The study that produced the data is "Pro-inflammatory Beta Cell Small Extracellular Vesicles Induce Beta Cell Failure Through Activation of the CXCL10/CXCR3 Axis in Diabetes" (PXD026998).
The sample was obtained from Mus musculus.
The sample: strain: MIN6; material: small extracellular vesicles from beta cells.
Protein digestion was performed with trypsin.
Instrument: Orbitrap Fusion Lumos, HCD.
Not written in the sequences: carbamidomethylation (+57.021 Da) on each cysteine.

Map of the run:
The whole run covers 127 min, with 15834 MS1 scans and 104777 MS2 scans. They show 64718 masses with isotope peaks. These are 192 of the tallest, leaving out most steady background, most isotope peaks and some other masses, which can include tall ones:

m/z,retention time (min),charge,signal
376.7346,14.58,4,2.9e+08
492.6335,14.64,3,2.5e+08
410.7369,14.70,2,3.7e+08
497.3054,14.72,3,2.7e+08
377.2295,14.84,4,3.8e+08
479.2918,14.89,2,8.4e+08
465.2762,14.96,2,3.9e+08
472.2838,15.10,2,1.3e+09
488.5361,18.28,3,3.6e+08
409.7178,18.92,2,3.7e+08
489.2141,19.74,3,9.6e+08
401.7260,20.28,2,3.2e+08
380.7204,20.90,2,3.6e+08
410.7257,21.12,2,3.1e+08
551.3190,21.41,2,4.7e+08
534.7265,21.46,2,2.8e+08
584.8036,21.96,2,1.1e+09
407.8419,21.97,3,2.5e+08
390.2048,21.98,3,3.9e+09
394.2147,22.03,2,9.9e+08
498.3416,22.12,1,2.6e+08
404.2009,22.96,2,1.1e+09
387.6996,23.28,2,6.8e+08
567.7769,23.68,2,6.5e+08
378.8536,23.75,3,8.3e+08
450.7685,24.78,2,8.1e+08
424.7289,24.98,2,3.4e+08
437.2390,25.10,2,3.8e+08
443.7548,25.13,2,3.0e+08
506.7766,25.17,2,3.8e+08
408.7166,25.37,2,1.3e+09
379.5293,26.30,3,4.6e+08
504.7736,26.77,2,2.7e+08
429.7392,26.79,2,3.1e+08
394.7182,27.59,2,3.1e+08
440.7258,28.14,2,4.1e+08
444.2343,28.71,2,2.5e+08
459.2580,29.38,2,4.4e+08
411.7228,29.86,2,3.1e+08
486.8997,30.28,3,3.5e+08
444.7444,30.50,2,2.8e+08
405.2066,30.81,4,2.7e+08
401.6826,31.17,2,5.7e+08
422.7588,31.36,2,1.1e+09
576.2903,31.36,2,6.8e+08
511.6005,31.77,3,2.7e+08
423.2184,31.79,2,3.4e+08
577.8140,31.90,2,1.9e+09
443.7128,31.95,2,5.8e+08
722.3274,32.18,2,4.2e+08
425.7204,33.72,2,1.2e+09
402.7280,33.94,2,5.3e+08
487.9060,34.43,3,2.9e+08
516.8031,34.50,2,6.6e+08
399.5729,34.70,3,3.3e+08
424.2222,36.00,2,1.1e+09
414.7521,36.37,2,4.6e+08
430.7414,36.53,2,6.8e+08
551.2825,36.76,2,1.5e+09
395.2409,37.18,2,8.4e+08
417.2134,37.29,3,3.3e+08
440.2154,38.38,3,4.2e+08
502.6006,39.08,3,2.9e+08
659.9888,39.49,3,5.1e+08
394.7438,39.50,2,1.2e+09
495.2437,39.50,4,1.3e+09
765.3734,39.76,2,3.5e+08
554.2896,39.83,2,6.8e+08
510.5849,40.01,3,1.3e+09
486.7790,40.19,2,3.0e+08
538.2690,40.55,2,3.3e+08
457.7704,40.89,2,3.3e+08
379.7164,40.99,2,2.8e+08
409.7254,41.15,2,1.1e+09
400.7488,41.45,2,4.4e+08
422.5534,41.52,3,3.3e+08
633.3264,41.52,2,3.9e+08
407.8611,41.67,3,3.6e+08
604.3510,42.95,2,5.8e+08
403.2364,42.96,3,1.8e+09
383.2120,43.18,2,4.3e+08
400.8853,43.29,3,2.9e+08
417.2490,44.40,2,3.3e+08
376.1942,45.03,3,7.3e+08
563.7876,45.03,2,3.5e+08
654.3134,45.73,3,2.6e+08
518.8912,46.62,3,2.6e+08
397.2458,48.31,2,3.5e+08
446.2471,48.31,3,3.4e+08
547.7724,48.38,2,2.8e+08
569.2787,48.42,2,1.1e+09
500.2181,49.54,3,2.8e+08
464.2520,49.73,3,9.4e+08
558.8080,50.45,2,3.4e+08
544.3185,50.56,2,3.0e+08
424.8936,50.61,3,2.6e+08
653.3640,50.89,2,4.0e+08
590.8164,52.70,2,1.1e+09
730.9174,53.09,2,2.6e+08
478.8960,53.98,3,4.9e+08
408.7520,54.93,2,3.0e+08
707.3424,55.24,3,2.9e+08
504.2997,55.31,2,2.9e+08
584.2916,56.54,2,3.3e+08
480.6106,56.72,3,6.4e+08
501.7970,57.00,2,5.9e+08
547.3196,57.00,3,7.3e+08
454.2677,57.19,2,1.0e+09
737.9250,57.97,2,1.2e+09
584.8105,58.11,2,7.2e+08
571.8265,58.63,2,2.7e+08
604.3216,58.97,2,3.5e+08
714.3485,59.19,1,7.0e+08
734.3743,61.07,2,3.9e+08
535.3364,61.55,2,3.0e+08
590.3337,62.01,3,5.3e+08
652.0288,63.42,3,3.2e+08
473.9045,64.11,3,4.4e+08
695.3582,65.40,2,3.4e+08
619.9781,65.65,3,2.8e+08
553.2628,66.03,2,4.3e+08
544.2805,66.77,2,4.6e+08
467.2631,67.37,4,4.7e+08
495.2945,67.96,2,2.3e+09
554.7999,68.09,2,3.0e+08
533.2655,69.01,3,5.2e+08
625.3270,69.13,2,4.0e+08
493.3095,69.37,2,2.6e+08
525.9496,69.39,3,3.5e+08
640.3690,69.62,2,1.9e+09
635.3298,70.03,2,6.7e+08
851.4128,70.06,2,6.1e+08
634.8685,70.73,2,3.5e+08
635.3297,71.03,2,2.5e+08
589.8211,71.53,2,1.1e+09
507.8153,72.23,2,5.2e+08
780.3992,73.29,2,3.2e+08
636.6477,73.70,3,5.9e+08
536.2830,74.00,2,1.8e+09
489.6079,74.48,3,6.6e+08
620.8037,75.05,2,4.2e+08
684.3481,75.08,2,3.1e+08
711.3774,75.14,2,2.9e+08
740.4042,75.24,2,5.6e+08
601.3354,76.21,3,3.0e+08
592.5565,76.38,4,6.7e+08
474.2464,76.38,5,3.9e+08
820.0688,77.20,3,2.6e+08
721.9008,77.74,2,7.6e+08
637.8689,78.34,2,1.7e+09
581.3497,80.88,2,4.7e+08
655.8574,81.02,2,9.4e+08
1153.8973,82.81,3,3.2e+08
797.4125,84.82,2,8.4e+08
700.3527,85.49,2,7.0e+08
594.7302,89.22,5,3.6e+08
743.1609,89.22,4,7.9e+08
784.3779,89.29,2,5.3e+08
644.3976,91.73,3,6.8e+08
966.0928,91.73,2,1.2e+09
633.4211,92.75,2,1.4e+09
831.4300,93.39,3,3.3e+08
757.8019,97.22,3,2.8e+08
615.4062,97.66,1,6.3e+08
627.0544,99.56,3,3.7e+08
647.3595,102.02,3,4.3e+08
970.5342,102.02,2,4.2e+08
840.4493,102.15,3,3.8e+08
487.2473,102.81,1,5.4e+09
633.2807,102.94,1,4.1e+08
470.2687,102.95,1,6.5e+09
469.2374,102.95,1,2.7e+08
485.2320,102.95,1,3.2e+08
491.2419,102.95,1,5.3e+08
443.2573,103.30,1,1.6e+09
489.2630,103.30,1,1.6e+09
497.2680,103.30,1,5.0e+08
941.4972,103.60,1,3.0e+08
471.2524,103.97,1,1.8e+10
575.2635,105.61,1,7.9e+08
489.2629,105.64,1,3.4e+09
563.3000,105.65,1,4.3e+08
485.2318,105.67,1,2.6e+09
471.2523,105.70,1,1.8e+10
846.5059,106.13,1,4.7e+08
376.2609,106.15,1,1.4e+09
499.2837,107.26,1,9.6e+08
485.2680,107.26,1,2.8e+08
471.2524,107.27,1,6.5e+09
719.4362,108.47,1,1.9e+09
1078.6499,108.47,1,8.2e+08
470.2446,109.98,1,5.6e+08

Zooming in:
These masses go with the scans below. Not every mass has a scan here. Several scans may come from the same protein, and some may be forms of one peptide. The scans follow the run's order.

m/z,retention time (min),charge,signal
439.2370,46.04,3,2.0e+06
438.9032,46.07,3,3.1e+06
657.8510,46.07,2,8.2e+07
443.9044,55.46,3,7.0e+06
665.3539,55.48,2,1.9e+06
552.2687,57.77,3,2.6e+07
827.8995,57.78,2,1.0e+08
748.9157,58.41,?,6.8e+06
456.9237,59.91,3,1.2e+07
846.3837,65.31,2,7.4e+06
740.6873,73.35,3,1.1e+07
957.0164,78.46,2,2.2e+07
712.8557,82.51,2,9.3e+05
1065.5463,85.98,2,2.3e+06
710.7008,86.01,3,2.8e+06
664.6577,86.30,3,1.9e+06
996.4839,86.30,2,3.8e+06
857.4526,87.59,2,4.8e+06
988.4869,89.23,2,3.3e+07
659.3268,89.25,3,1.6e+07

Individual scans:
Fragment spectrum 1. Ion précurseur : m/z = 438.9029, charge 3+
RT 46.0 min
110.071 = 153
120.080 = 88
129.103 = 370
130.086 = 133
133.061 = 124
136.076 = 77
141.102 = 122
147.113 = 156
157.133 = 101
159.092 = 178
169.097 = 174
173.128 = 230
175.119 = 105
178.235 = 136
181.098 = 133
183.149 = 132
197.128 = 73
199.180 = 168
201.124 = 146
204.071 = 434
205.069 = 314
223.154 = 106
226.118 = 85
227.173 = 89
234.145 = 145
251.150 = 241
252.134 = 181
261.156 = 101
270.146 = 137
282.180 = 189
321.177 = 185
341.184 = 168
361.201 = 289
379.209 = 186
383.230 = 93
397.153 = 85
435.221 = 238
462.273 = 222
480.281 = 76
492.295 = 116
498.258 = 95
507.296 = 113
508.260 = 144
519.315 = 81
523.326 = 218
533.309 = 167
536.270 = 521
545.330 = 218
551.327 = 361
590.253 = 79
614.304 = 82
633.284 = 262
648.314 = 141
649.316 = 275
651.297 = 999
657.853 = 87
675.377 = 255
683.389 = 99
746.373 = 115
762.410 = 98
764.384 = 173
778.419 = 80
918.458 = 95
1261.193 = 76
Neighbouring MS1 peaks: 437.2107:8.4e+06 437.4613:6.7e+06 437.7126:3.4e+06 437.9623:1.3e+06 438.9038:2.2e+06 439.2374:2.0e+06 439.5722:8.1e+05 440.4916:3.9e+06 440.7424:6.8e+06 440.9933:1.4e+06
Fragment annotation: 147.113 y1 +K, 234.145 y2 +S, 321.177 y3 +S, 435.221 y4 +N, 536.270 y5 +T, 651.297 y6 +D, 764.384 y7 +L, 169.097 b2 +AP, 282.180 b3 +I, 480.281 b5 +PT, 551.327 b6 +A, 129.103 y1-H2O, 130.086 y1-NH3, 633.284 y6-H2O, 746.373 y7-H2O, 918.458 y9-H2O, 508.260 y10-H2O^2, 462.273 b5-H2O, 533.309 b6-H2O, 141.102 a2, 523.326 a6, 657.853 precursor^2, 252.134 int PTA-H2O, 270.146 int PTA, 383.230 int IPTA, 498.258 int PTALD
Sequence: APIPTALDTNSSK (very strong)
From: Galectin-3-binding protein (Lgals3bp, Q07797)

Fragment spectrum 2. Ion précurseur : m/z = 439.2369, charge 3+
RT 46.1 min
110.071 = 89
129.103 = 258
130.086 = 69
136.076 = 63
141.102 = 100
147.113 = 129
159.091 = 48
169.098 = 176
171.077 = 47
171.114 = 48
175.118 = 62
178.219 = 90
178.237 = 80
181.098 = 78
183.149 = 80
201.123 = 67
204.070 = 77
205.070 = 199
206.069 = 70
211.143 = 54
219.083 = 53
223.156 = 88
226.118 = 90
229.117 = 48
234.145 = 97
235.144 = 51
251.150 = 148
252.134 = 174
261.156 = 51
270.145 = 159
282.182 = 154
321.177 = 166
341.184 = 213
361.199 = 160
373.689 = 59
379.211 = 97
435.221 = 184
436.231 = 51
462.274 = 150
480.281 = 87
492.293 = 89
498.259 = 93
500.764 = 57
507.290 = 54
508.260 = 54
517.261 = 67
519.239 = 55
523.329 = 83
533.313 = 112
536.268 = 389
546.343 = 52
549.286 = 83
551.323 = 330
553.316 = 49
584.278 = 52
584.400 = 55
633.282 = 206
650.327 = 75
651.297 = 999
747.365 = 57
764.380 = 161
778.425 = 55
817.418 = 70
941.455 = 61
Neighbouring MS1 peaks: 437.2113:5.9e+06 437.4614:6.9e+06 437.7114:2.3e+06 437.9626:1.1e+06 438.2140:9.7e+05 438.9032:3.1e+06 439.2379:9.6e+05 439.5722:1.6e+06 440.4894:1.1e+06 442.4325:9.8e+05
Fragment annotation: 147.113 y1 +K, 234.145 y2 +S, 321.177 y3 +S, 435.221 y4 +N, 536.268 y5 +T, 651.297 y6 +D, 764.380 y7 +L, 517.261 y10^2 +PTA, 169.098 b2 +AP, 282.182 b3 +I, 480.281 b5 +PT, 551.323 b6 +A, 129.103 y1-H2O, 130.086 y1-NH3, 519.239 y5-NH3, 633.282 y6-H2O, 373.689 y7-H2O^2, 508.260 y10-H2O^2, 462.274 b5-H2O, 533.313 b6-H2O, 141.102 a2, 523.329 a6, 183.149 int PI-CO, 201.123 int LD-CO, 211.143 int PI, 229.117 int LD, 252.134 int PTA-H2O, 270.145 int PTA, 498.259 int PTALD
Sequence: APIPTALDTNSSK via the M+1 peak (very strong)
From: Galectin-3-binding protein (Lgals3bp, Q07797)

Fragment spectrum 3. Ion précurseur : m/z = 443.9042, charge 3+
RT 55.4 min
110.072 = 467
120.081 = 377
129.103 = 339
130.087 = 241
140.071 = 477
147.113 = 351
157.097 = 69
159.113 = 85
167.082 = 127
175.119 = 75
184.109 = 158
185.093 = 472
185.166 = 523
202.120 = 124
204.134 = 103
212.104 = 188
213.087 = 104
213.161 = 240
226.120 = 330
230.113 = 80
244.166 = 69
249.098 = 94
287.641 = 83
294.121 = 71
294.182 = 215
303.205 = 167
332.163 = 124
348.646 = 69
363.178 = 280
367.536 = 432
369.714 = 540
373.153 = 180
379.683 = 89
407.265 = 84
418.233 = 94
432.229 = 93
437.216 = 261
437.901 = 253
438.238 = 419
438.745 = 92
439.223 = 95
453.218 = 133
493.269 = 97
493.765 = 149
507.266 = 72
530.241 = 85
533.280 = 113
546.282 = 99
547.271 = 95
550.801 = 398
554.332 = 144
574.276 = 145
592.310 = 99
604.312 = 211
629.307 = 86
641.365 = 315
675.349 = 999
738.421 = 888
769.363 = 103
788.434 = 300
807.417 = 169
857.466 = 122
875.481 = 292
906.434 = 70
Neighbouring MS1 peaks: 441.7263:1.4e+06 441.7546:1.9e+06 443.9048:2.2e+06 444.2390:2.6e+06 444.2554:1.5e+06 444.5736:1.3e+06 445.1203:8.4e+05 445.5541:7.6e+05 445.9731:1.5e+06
Fragment annotation: 147.113 y1 +K, 294.182 y2 +F, 407.265 y3 +L, 204.134 y3^2, 554.332 y4 +F, 641.365 y5 +S, 738.421 y6 +P, 369.714 y6^2, 875.481 y7 +H, 438.238 y7^2, 550.801 y9^2 +PQ, 367.536 y9^3, 230.113 b2 +QT, 592.310 b10^2, 129.103 y1-H2O, 130.087 y1-NH3, 857.466 y7-H2O, 493.269 y8-H2O^2, 493.765 y8-NH3^2, 212.104 b2-H2O, 213.087 b2-NH3, 437.216 b4-H2O, 574.276 b5-H2O, 287.641 b5-H2O^2, 379.683 b7-H2O^2, 453.218 b8-H2O^2, 202.120 a2, 437.901 precursor-H2O^3, 157.097 int PS-CO, 167.082 int PS-H2O, 185.093 int PS, 226.120 int PQ, 332.163 int PSF, 363.178 int PQH, 110.072 imm. H, 120.081 imm. F
Sequence: QTPQHPSFLFK (very strong)
From: Galectin-3-binding protein (Lgals3bp, Q07797)

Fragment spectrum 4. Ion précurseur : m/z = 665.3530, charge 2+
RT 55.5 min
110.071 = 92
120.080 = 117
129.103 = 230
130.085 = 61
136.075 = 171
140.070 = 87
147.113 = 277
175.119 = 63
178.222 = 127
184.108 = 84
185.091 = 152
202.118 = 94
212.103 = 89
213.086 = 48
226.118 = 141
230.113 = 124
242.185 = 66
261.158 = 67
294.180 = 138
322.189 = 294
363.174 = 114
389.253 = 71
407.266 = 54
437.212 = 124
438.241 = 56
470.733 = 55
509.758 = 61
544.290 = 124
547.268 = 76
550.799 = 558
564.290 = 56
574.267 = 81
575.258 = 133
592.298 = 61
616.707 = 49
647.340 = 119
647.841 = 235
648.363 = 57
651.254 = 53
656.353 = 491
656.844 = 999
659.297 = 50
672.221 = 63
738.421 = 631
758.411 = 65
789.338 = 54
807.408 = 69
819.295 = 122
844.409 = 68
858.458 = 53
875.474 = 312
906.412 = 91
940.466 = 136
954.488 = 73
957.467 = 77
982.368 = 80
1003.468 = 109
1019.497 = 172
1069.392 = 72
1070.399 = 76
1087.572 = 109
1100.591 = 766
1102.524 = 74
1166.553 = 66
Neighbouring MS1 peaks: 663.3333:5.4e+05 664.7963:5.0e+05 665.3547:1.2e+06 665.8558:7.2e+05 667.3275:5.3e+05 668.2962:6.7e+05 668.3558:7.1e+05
Same neutral mass as scan 3, at another charge and at about the same time. Recurring here: that scan's b10^2, y1, y2, y3, y6, y7, y7^2 and y9^2.
Fragment annotation: 147.113 y1 +K, 294.180 y2 +F, 407.266 y3 +L, 738.421 y6 +PSF, 875.474 y7 +H, 438.241 y7^2, 1100.591 y9 +PQ, 550.799 y9^2, 230.113 b2 +QT, 592.298 b10^2, 129.103 y1-H2O, 130.085 y1-NH3, 389.253 y3-H2O, 858.458 y7-NH3, 212.103 b2-H2O, 213.086 b2-NH3, 437.212 b4-H2O, 574.267 b5-H2O, 575.258 b5-NH3, 906.412 b8-NH3, 1019.497 b9-NH3, 509.758 b9-H2O^2, 1166.553 b10-NH3, 202.118 a2, 656.353 precursor-H2O^2, 656.844 precursor-NH3^2, 185.091 int PS, 226.118 int PQ, 261.158 int FL, 110.071 imm. H, 120.080 imm. F
Sequence: QTPQHPSFLFK (very strong)
From: Galectin-3-binding protein (Lgals3bp, Q07797)

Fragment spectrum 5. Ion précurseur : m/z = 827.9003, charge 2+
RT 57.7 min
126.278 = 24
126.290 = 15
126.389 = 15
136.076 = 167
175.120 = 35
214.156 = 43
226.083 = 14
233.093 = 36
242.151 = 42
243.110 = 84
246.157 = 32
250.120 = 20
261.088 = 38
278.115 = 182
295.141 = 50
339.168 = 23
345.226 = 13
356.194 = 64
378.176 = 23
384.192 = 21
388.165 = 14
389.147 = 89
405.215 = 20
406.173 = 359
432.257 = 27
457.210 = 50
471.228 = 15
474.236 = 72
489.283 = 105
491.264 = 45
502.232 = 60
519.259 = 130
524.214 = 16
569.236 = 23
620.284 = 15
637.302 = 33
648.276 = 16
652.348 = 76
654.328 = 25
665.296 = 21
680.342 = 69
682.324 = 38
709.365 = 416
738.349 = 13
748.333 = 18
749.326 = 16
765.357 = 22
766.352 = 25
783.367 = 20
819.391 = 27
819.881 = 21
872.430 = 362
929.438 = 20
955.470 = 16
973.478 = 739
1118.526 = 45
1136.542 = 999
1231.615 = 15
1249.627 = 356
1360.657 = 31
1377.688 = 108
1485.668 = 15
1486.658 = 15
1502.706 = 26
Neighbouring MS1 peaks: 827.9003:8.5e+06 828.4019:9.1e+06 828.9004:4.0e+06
Fragment annotation: 175.120 y1 +R, 246.157 y2 +A, 345.226 y3 +V, 432.257 y4 +S, 489.283 y5 +G, 652.348 y6 +Y, 709.365 y7 +G, 872.430 y8 +Y, 973.478 y9 +T, 1136.542 y10 +Y, 1249.627 y11 +L, 1377.688 y12 +Q, 278.115 b2 +YN, 406.173 b3 +Q, 519.259 b4 +L, 682.324 b5 +Y, 783.367 b6 +T, 955.470 y9-H2O, 1118.526 y10-H2O, 1231.615 y11-H2O, 1360.657 y12-NH3, 680.342 y12-H2O^2, 261.088 b2-NH3, 388.165 b3-H2O, 389.147 b3-NH3, 502.232 b4-NH3, 665.296 b5-NH3, 765.357 b6-H2O, 250.120 a2, 378.176 a3, 491.264 a4, 654.328 a5, 819.391 precursor-NH3^2, 214.156 int QL-CO, 242.151 int QL, 243.110 int NQ, 356.194 int NQL, 405.215 int QLY, 136.076 imm. Y
Sequence: YNQLYTYGYGSVAR (very strong)
From: Galectin-3-binding protein (Lgals3bp, Q07797)

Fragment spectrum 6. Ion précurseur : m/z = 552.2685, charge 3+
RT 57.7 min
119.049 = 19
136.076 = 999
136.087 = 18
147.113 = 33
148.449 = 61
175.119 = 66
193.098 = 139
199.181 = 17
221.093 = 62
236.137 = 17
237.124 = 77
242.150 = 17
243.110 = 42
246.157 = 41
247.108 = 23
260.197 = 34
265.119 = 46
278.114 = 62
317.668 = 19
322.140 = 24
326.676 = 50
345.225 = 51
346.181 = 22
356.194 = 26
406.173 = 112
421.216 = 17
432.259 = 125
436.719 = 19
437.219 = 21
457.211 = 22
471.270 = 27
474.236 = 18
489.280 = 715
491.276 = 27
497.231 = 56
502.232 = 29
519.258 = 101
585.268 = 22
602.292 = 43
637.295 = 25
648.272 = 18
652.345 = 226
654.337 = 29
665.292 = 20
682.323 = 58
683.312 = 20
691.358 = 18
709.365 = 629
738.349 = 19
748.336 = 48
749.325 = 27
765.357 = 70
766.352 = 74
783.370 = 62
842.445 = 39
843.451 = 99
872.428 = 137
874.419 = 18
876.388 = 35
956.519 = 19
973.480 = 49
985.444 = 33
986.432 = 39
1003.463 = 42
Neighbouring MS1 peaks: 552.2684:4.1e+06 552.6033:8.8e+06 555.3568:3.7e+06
The same neutral mass as scan 5, in a different charge state and at about the same time. Shared peaks include that scan's y2, y3, y4, y5, y6, y7, y8 and y9.
Fragment annotation: 175.119 y1 +R, 246.157 y2 +A, 345.225 y3 +V, 432.259 y4 +S, 489.280 y5 +G, 652.345 y6 +Y, 326.676 y6^2, 709.365 y7 +G, 872.428 y8 +Y, 436.719 y8^2, 973.480 y9 +T, 278.114 b2 +YN, 406.173 b3 +Q, 519.258 b4 +L, 682.323 b5 +Y, 783.370 b6 +T, 1003.463 b8 +YG, 471.270 y5-H2O, 236.137 y5-H2O^2, 317.668 y6-H2O^2, 691.358 y7-H2O, 346.181 y7-H2O^2, 502.232 b4-NH3, 665.292 b5-NH3, 765.357 b6-H2O, 766.352 b6-NH3, 985.444 b8-H2O, 986.432 b8-NH3, 193.098 int YG-CO, 221.093 int YG, 237.124 int YT-CO, 242.150 int QL, 243.110 int NQ, 247.108 int YT-H2O, 265.119 int YT, 322.140 int TYG, 356.194 int NQL, 136.076 imm. Y, 437.219 y8^2+i
Sequence: YNQLYTYGYGSVAR (very strong)
From: Galectin-3-binding protein (Lgals3bp, Q07797)

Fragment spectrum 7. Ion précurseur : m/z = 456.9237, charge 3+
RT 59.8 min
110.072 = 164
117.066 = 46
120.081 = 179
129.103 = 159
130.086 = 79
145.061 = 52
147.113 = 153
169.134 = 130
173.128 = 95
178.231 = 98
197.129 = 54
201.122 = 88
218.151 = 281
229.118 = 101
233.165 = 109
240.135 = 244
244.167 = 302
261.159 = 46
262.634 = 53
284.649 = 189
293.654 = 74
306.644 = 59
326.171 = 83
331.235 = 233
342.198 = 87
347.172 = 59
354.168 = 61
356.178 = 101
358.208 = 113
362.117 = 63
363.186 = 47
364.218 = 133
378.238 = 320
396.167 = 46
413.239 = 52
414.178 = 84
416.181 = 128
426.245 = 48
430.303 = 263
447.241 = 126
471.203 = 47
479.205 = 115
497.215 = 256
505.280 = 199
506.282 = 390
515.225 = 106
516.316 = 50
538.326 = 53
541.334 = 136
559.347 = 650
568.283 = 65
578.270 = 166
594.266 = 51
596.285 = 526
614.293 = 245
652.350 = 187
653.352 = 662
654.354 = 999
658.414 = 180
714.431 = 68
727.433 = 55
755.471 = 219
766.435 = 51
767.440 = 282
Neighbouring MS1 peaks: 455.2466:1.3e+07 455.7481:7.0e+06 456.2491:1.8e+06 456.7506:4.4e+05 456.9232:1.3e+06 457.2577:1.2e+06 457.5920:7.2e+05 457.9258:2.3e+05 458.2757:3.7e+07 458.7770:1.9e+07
Fragment annotation: 147.113 y1 +K, 218.151 y2 +A, 331.235 y3 +L, 430.303 y4 +V, 559.347 y5 +E, 658.414 y6 +V, 755.471 y7 +P, 378.238 y7^2, 414.178 b3 +EFH, 515.225 b4 +T, 614.293 b5 +V, 356.178 b6^2 +P, 129.103 y1-H2O, 130.086 y1-NH3, 201.122 y2-NH3, 541.334 y5-H2O, 396.167 b3-H2O, 497.215 b4-H2O, 596.285 b5-H2O, 347.172 b6-H2O^2, 169.134 int VP-CO, 197.129 int VP, 229.118 int VE, 326.171 int PVE, 413.239 int EVLA, 538.326 int PVEVL, 110.072 imm. H, 120.081 imm. F
Sequence: EFHTVPVEVLAK (very strong)
From: Galectin-3-binding protein (Lgals3bp, Q07797)

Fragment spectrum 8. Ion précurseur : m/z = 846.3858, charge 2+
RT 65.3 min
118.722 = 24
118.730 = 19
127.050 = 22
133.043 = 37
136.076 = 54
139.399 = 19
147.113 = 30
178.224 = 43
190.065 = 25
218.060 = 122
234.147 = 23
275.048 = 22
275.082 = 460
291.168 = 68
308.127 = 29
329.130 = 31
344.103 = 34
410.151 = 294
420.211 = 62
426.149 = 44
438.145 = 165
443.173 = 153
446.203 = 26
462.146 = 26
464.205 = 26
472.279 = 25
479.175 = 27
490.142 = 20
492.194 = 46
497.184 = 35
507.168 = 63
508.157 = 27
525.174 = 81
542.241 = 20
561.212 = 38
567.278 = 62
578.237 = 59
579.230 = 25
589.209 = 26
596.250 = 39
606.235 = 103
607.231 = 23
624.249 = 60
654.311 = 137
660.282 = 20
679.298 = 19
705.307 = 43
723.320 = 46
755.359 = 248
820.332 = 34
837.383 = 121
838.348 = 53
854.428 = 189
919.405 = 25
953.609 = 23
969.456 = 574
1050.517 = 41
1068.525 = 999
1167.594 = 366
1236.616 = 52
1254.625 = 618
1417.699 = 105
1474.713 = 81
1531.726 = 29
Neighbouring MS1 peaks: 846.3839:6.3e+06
Fragment annotation: 147.113 y1 +K, 234.147 y2 +S, 291.168 y3 +G, 420.211 y4 +E, 567.278 y5 +F, 654.311 y6 +S, 755.359 y7 +T, 854.428 y8 +V, 969.456 y9 +D, 1068.525 y10 +V, 1167.594 y11 +V, 1254.625 y12 +S, 1417.699 y13 +Y, 1474.713 y14 +G, 1531.726 y15 +G, 218.060 b2 +CG, 275.082 b3 +G, 438.145 b4 +Y, 525.174 b5 +S, 624.249 b6 +V, 723.320 b7 +V, 838.348 b8 +D, 1050.517 y10-H2O, 1236.616 y12-H2O, 507.168 b5-H2O, 606.235 b6-H2O, 705.307 b7-H2O, 820.332 b8-H2O, 919.405 b9-H2O, 133.043 a1, 190.065 a2, 410.151 a4, 497.184 a5, 596.250 a6, 837.383 precursor-H2O^2, 308.127 int GYS, 136.076 imm. Y
Sequence: CGGYSVVDVTSFEGSK (very strong)
From: Galectin-3-binding protein (Lgals3bp, Q07797)

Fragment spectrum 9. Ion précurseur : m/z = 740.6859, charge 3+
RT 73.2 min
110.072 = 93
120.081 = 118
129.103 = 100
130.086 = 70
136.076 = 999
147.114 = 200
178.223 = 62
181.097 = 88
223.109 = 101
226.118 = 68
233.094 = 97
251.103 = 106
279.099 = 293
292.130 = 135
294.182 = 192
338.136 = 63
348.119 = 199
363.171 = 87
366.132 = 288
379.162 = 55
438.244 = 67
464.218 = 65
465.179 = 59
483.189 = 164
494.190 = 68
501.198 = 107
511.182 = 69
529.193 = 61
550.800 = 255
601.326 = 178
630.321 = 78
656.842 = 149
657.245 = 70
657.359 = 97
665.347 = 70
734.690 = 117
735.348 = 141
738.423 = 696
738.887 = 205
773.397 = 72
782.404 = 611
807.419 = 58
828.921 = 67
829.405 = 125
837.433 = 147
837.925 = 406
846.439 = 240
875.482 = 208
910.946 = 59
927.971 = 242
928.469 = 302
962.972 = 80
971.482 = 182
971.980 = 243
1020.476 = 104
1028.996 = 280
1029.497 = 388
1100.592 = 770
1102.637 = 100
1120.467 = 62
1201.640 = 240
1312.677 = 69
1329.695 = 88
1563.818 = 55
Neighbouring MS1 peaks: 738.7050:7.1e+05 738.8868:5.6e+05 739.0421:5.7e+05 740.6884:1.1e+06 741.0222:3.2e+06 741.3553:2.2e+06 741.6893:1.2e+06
Relative to scan 4, this peptide measures about 890.34 Da heavier. Recurring here: scan 4's y1, y2, y6, y7, y7^2, y9 and y9^2. Shifted by that mass: that scan's b2 to 1120.467 (b9 here).
Fragment annotation: 147.114 y1 +K, 294.182 y2 +F, 738.423 y6, 875.482 y7 +H, 438.244 y7^2, 1100.592 y9 +PQ, 550.800 y9^2, 1201.640 y10 +T, 601.326 y10^2, 1329.695 y11 +Q, 665.347 y11^2, 738.887 y12^2 +F, 782.404 y13^2 +S, 846.439 y14^2 +Q, 927.971 y15^2 +Y, 971.482 y16^2 +S, 1028.996 y17^2 +N[Deamidated], 279.099 b2 +YN[Deamidated], 366.132 b3 +S, 529.193 b4 +Y, 1120.467 b9, 129.103 y1-H2O, 130.086 y1-NH3, 1312.677 y11-NH3, 656.842 y11-NH3^2, 773.397 y13-H2O^2, 837.433 y14-H2O^2, 837.925 y14-NH3^2, 962.972 y16-NH3^2, 1020.476 y17-NH3^2, 348.119 b3-H2O, 511.182 b4-H2O, 251.103 a2, 338.136 a3, 501.198 a4, 734.690 precursor-H2O^3, 226.118 int PQ, 292.130 int YQ, 379.162 int SYQ, 464.218 int SFQT, 494.190 int N[Deamidated]SYQ, 110.072 imm. H, 120.081 imm. F, 136.076 imm. Y, 928.469 y15^2+i, 971.980 y16^2+i, 1029.497 y17^2+i
Sequence: YN[Deamidated]SYQSFQTPQHPSFLFK (very strong)
From: Galectin-3-binding protein (Lgals3bp, Q07797)

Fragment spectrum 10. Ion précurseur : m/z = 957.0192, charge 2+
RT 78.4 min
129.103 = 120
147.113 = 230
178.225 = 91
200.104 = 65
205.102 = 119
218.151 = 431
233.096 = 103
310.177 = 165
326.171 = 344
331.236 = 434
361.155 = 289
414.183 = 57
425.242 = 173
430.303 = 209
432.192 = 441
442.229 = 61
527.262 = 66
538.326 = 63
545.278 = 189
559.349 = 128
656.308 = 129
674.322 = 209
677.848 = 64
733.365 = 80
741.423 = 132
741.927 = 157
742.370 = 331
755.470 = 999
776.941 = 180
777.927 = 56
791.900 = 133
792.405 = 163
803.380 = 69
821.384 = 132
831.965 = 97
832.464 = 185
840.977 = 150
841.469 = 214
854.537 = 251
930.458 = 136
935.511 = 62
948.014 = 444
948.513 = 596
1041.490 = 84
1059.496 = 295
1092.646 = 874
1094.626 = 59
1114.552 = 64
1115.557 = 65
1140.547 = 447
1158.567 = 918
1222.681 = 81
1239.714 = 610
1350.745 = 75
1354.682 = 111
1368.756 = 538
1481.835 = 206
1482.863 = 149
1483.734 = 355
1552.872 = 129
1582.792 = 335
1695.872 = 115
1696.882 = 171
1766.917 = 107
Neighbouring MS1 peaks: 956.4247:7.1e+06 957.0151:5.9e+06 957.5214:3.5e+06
Relative to scan 7, the neutral mass is about 544.27 Da heavier. Shared peaks include scan 7's y1, y2, y3, y4, y5 and y7. Moved by the same mass: that scan's b4 to 1059.496 (b9 here), b5 to 1158.567 (b10 here).
Fragment annotation: 147.113 y1 +K, 218.151 y2 +A, 331.236 y3 +L, 430.303 y4 +V, 559.349 y5 +E, 755.470 y7 +PV, 854.537 y8 +V, 1092.646 y10 +HT, 1239.714 y11 +F, 1368.756 y12 +E, 1481.835 y13 +L, 741.423 y13^2, 1552.872 y14 +A, 776.941 y14^2, 840.977 y15^2 +Q, 233.096 b2 +TM, 361.155 b3 +Q, 432.192 b4 +A, 545.278 b5 +L, 674.322 b6 +E, 821.384 b7 +F, 1059.496 b9 +HT, 1158.567 b10 +V, 1354.682 b12 +PV, 677.848 b12^2, 1483.734 b13 +E, 742.370 b13^2, 1582.792 b14 +V, 791.900 b14^2, 1695.872 b15 +L, 1766.917 b16 +A, 129.103 y1-H2O, 1222.681 y11-NH3, 1350.745 y12-H2O, 831.965 y15-H2O^2, 832.464 y15-NH3^2, 414.183 b4-H2O, 527.262 b5-H2O, 656.308 b6-H2O, 803.380 b7-H2O, 1041.490 b9-H2O, 1140.547 b10-H2O, 733.365 b13-H2O^2, 205.102 a2, 948.014 precursor-H2O^2, 948.513 precursor-NH3^2, 200.104 int QA, 326.171 int PVE, 425.242 int VPVE, 442.229 int QALE, 538.326 int PVEVL, 741.927 y13^2+i, 792.405 b14^2+i, 1696.882 b15+i
Sequence: TMQALEFHTVPVEVLAK (very strong)
From: Galectin-3-binding protein (Lgals3bp, Q07797)

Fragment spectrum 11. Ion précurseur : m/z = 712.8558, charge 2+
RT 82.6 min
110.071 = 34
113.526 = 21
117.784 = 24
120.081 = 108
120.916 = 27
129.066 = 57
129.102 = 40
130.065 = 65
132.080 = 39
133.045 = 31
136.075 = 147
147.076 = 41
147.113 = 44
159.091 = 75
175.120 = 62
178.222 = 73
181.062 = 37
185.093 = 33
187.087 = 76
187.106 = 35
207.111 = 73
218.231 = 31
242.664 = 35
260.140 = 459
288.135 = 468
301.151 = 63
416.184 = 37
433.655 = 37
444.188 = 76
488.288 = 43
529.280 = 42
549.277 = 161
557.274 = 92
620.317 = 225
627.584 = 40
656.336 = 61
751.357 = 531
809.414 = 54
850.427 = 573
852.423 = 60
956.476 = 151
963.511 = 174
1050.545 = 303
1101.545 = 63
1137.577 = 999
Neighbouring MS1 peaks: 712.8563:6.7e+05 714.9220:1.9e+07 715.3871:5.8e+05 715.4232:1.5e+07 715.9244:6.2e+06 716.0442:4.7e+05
Fragment annotation: 175.120 y1 +R, 549.277 y4 +STW, 620.317 y5 +A, 751.357 y6 +M, 850.427 y7 +V, 963.511 y8 +L, 1050.545 y9 +S, 1137.577 y10 +S, 288.135 b2 +TW, 444.188 b4-H2O, 557.274 b5-H2O, 656.336 b6-H2O, 260.140 a2, 159.091 imm. W
Sequence: TWSSLVMASTWR (very strong)
From: Galectin-3-binding protein (Lgals3bp, Q07797)

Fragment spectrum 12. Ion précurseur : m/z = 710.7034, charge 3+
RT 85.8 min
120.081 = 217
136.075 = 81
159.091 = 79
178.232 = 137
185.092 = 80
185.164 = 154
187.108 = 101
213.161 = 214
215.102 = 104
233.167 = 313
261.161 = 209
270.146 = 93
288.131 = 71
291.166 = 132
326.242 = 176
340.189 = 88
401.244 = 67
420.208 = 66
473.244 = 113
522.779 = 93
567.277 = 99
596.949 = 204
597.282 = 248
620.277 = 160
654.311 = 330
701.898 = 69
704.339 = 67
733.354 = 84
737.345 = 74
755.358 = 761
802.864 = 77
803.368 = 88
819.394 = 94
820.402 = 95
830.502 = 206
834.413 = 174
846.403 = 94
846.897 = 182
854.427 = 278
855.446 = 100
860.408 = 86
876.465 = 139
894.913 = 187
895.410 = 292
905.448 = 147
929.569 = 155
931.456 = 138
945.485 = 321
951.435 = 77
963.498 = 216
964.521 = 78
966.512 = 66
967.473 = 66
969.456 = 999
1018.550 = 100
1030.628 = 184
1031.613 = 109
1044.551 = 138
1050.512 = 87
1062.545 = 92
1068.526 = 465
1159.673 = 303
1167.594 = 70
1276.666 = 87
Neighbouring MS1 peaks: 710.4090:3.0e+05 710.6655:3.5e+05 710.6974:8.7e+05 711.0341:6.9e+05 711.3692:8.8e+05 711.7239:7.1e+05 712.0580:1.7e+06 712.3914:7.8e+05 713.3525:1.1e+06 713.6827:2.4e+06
Against scan 8, this peptide measures about 438.33 Da heavier. The peaks in common include that scan's y4, y5, y6, y7, y8, y9, y10 and y11. Moved by the same mass: that scan's b4 to 876.465 (b8 here), b5 to 963.498 (b9 here), b8 to 1276.666 (b12 here).
Fragment annotation: 291.166 y3 +GSK, 420.208 y4 +E, 567.277 y5 +F, 654.311 y6 +S, 755.358 y7 +T, 854.427 y8 +V, 969.456 y9 +D, 1068.526 y10 +V, 1167.594 y11 +V, 213.161 b2 +VL, 326.242 b3 +I, 876.465 b8, 963.498 b9 +S, 1276.666 b12 +VVD, 737.345 y7-H2O, 951.435 y9-H2O, 1050.512 y10-H2O, 945.485 b9-H2O, 1044.551 b10-H2O, 185.164 a2, 187.108 int SV, 215.102 int VD, 120.081 imm. F, 136.075 imm. Y
Sequence: VLILCGGYSVVDVTSFEGSK (very strong)
From: Galectin-3-binding protein (Lgals3bp, Q07797)

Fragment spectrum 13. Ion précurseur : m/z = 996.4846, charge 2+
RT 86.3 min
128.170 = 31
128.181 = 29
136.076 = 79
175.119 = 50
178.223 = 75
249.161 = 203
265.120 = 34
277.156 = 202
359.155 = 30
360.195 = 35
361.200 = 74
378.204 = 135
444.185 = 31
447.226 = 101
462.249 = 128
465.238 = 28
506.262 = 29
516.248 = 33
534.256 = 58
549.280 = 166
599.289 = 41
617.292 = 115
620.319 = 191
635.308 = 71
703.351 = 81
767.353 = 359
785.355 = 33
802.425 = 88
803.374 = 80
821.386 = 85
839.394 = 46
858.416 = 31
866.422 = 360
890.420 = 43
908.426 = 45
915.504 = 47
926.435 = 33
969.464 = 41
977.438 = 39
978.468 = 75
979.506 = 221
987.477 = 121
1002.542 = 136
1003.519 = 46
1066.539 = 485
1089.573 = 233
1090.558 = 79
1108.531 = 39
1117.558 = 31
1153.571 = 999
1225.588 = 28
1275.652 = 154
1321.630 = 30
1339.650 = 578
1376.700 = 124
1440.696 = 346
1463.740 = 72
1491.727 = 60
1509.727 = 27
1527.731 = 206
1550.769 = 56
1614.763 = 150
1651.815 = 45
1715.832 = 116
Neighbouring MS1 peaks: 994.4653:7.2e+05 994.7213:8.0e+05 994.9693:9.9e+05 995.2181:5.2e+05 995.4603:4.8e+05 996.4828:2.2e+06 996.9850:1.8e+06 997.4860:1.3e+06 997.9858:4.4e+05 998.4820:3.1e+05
Relative to scan 11, this peptide measures about 567.26 Da heavier. The peaks in common include that scan's y1, y4 and y5.
Fragment annotation: 175.119 y1 +R, 361.200 y2 +W, 462.249 y3 +T, 549.280 y4 +S, 620.319 y5 +A, 767.353 y6 +M[Oxidation], 866.422 y7 +V, 979.506 y8 +L, 1066.539 y9 +S, 1153.571 y10 +S, 1339.650 y11 +W, 1440.696 y12 +T, 1527.731 y13 +S, 1614.763 y14 +S, 858.416 y15^2 +T, 277.156 b2 +LY, 378.204 b3 +T, 465.238 b4 +S, 839.394 b7 +STW, 926.435 b8 +S, 703.351 y6-CH4SO, 802.425 y7-CH4SO, 915.504 y8-CH4SO, 1002.542 y9-CH4SO, 1089.573 y10-CH4SO, 1275.652 y11-CH4SO, 1321.630 y11-H2O, 1376.700 y12-CH4SO, 1463.740 y13-CH4SO, 1509.727 y13-H2O, 1550.769 y14-CH4SO, 1651.815 y15-CH4SO, 360.195 b3-H2O, 447.226 b4-H2O, 534.256 b5-H2O, 635.308 b6-H2O, 821.386 b7-H2O, 908.426 b8-H2O, 1108.531 b10-H2O, 249.161 a2, 987.477 precursor-H2O^2, 265.120 int YT, 136.076 imm. Y
Sequence: LYTSSTWSSLVM[Oxidation]ASTWR (very strong)
From: Galectin-3-binding protein (Lgals3bp, Q07797)

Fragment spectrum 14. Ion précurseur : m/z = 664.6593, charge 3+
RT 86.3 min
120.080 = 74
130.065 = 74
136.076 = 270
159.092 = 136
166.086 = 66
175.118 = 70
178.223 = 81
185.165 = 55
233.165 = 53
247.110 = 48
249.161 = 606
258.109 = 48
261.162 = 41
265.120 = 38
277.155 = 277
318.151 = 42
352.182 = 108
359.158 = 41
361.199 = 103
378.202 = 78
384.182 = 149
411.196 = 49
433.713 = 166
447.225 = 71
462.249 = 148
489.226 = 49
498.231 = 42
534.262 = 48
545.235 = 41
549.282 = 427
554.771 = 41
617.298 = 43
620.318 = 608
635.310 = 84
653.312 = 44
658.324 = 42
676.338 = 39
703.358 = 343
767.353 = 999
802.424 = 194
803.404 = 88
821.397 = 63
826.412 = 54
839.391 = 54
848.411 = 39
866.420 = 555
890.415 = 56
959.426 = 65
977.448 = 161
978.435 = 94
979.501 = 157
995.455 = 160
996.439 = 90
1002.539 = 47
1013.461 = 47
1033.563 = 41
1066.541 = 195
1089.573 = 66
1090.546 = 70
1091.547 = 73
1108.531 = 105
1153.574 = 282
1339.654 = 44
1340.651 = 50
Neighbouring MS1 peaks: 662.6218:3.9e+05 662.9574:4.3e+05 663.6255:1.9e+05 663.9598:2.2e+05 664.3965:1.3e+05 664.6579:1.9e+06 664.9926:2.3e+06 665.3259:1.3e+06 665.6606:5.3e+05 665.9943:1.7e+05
Same neutral mass as scan 13, in a different charge state and at about the same time. Recurring here: scan 13's y4, y5, y6, y7, y8, y9, y10 and y11.
Fragment annotation: 175.118 y1 +R, 361.199 y2 +W, 462.249 y3 +T, 549.282 y4 +S, 620.318 y5 +A, 767.353 y6 +M[Oxidation], 384.182 y6^2, 866.420 y7 +V, 433.713 y7^2, 979.501 y8 +L, 1066.541 y9 +S, 1153.574 y10 +S, 1339.654 y11 +W, 277.155 b2 +LY, 378.202 b3 +T, 653.312 b6 +SST, 839.391 b7 +W, 1013.461 b9 +SS, 703.358 y6-CH4SO, 352.182 y6-CH4SO^2, 802.424 y7-CH4SO, 848.411 y7-H2O, 1002.539 y9-CH4SO, 1089.573 y10-CH4SO, 447.225 b4-H2O, 534.262 b5-H2O, 635.310 b6-H2O, 821.397 b7-H2O, 995.455 b9-H2O, 1108.531 b10-H2O, 249.161 a2, 247.110 int VM[Oxidation], 265.120 int YT, 318.151 int VM[Oxidation]A, 136.076 imm. Y, 159.092 imm. W, 1340.651 y11+i
Sequence: LYTSSTWSSLVM[Oxidation]ASTWR (very strong)
From: Galectin-3-binding protein (Lgals3bp, Q07797)

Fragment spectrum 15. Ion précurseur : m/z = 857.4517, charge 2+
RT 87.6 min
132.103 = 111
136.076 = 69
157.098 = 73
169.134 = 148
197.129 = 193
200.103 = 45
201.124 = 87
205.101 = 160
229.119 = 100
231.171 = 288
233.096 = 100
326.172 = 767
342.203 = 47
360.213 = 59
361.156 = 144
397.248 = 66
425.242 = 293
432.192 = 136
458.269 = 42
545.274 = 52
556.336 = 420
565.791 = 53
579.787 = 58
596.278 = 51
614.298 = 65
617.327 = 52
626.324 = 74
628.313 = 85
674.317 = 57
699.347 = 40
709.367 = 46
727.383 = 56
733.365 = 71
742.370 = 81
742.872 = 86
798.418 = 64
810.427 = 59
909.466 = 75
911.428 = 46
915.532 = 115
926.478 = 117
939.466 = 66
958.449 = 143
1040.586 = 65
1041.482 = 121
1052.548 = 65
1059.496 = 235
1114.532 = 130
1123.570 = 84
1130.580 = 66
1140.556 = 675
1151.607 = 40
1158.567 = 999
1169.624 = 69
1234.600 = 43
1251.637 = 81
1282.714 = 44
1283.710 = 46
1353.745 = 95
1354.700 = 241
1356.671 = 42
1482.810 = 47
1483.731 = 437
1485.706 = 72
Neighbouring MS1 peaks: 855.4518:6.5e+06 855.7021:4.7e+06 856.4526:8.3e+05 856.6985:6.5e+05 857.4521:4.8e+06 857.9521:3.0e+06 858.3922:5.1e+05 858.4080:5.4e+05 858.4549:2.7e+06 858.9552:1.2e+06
Against scan 10, this peptide measures about 199.13 Da lighter. The peaks in common include scan 10's b3, b4, b5, b6, b9, b10, b13 and b13^2. Shifted by that mass: scan 10's y3 to 132.103 (y1 here), y4 to 231.171 (y2 here), y5 to 360.213 (y3 here), y7 to 556.336 (y5 here), y11 to 1040.586 (y9 here).
Fragment annotation: 132.103 y1 +L, 231.171 y2 +V, 360.213 y3 +E, 556.336 y5 +PV, 1040.586 y9, 1169.624 y10 +E, 1282.714 y11 +L, 1353.745 y12 +A, 233.096 b2 +TM, 361.156 b3 +Q, 432.192 b4 +A, 545.274 b5 +L, 674.317 b6 +E, 958.449 b8 +FH, 1059.496 b9 +T, 1158.567 b10 +V, 579.787 b10^2, 628.313 b11^2 +P, 1483.731 b13 +VE, 742.370 b13^2, 342.203 y3-H2O, 1151.607 y10-H2O, 798.418 y14-NH3^2, 1041.482 b9-H2O, 1140.556 b10-H2O, 733.365 b13-H2O^2, 205.101 a2, 169.134 int VP-CO, 197.129 int VP, 200.103 int QA, 201.124 int TV, 229.119 int VE, 326.172 int PVE, 397.248 int TVPV, 425.242 int VPVE, 742.872 b13^2+i, 1283.710 y11+i
Sequence: TMQALEFHTVPVEVL (very strong)
From: Galectin-3-binding protein (Lgals3bp, Q07797)

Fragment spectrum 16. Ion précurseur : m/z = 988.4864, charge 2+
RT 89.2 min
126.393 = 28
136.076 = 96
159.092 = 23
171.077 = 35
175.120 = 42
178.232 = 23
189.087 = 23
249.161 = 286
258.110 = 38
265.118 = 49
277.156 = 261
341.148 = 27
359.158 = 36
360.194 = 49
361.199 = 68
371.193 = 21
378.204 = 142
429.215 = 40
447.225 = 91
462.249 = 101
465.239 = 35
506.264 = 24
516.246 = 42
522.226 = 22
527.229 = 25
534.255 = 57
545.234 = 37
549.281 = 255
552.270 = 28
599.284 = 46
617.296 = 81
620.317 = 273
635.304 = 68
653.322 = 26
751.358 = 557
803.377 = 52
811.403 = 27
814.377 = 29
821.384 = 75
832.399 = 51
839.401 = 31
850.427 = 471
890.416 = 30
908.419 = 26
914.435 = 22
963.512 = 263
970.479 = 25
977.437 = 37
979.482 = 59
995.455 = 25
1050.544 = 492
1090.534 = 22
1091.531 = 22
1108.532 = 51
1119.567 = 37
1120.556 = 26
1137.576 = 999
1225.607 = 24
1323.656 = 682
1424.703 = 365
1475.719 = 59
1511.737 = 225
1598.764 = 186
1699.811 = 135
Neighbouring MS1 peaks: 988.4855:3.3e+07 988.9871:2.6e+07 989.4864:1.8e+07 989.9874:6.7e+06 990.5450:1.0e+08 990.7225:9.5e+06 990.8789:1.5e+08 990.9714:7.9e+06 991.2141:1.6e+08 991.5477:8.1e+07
Compared with scan 13, the neutral mass is about 16.00 Da lighter. The peaks in common include scan 13's b3, b4, b7, y1, y2, y3, y4 and y5. Moved by the same mass: scan 13's y6 to 751.358, y7 to 850.427, y8 to 963.512, y9 to 1050.544, y10 to 1137.576.
Fragment annotation: 175.120 y1 +R, 361.199 y2 +W, 462.249 y3 +T, 549.281 y4 +S, 620.317 y5 +A, 751.358 y6 +M, 850.427 y7 +V, 963.512 y8 +L, 1050.544 y9 +S, 1137.576 y10 +S, 1323.656 y11 +W, 1424.703 y12 +T, 1511.737 y13 +S, 1598.764 y14 +S, 1699.811 y15 +T, 277.156 b2 +LY, 378.204 b3 +T, 465.239 b4 +S, 552.270 b5 +S, 653.322 b6 +T, 839.401 b7 +W, 1225.607 b11, 1119.567 y10-H2O, 1120.556 y10-NH3, 360.194 b3-H2O, 447.225 b4-H2O, 534.255 b5-H2O, 635.304 b6-H2O, 821.384 b7-H2O, 908.419 b8-H2O, 995.455 b9-H2O, 1108.532 b10-H2O, 249.161 a2, 811.403 a7, 979.482 precursor-H2O^2, 171.077 int TS-H2O, 189.087 int TS, 265.118 int YT, 136.076 imm. Y, 159.092 imm. W
Sequence: LYTSSTWSSLVMASTWR (very strong)
From: Galectin-3-binding protein (Lgals3bp, Q07797)

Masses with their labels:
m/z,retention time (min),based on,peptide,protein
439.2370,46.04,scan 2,APIPTALDTNSSK via the M+1 peak,Lgals3bp
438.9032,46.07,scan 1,APIPTALDTNSSK,Lgals3bp
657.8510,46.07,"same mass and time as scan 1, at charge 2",APIPTALDTNSSK,Lgals3bp
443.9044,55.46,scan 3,QTPQHPSFLFK,Lgals3bp
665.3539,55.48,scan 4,QTPQHPSFLFK,Lgals3bp
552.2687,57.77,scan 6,YNQLYTYGYGSVAR,Lgals3bp
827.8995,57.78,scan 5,YNQLYTYGYGSVAR,Lgals3bp
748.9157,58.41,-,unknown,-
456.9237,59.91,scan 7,EFHTVPVEVLAK,Lgals3bp
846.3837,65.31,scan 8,CGGYSVVDVTSFEGSK,Lgals3bp
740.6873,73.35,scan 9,YN[Deamidated]SYQSFQTPQHPSFLFK,Lgals3bp
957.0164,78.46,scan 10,TMQALEFHTVPVEVLAK,Lgals3bp
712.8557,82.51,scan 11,TWSSLVMASTWR,Lgals3bp
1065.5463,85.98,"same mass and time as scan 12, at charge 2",VLILCGGYSVVDVTSFEGSK,Lgals3bp
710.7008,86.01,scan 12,VLILCGGYSVVDVTSFEGSK,Lgals3bp
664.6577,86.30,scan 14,LYTSSTWSSLVM[Oxidation]ASTWR,Lgals3bp
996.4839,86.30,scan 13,LYTSSTWSSLVM[Oxidation]ASTWR,Lgals3bp
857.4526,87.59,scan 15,TMQALEFHTVPVEVL,Lgals3bp
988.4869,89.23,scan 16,LYTSSTWSSLVMASTWR,Lgals3bp
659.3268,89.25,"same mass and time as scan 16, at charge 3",LYTSSTWSSLVMASTWR,Lgals3bp

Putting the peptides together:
- Scans 1, 2, 3, 4, 5, 6, 7, 8, 9, 10, 11, 12, 13, 14, 15 and 16: 11 peptides of Galectin-3-binding protein (Lgals3bp, Q07797). These scans cover residues 377-393, 408-424, 433-464 and 514-546 of its 577 residues.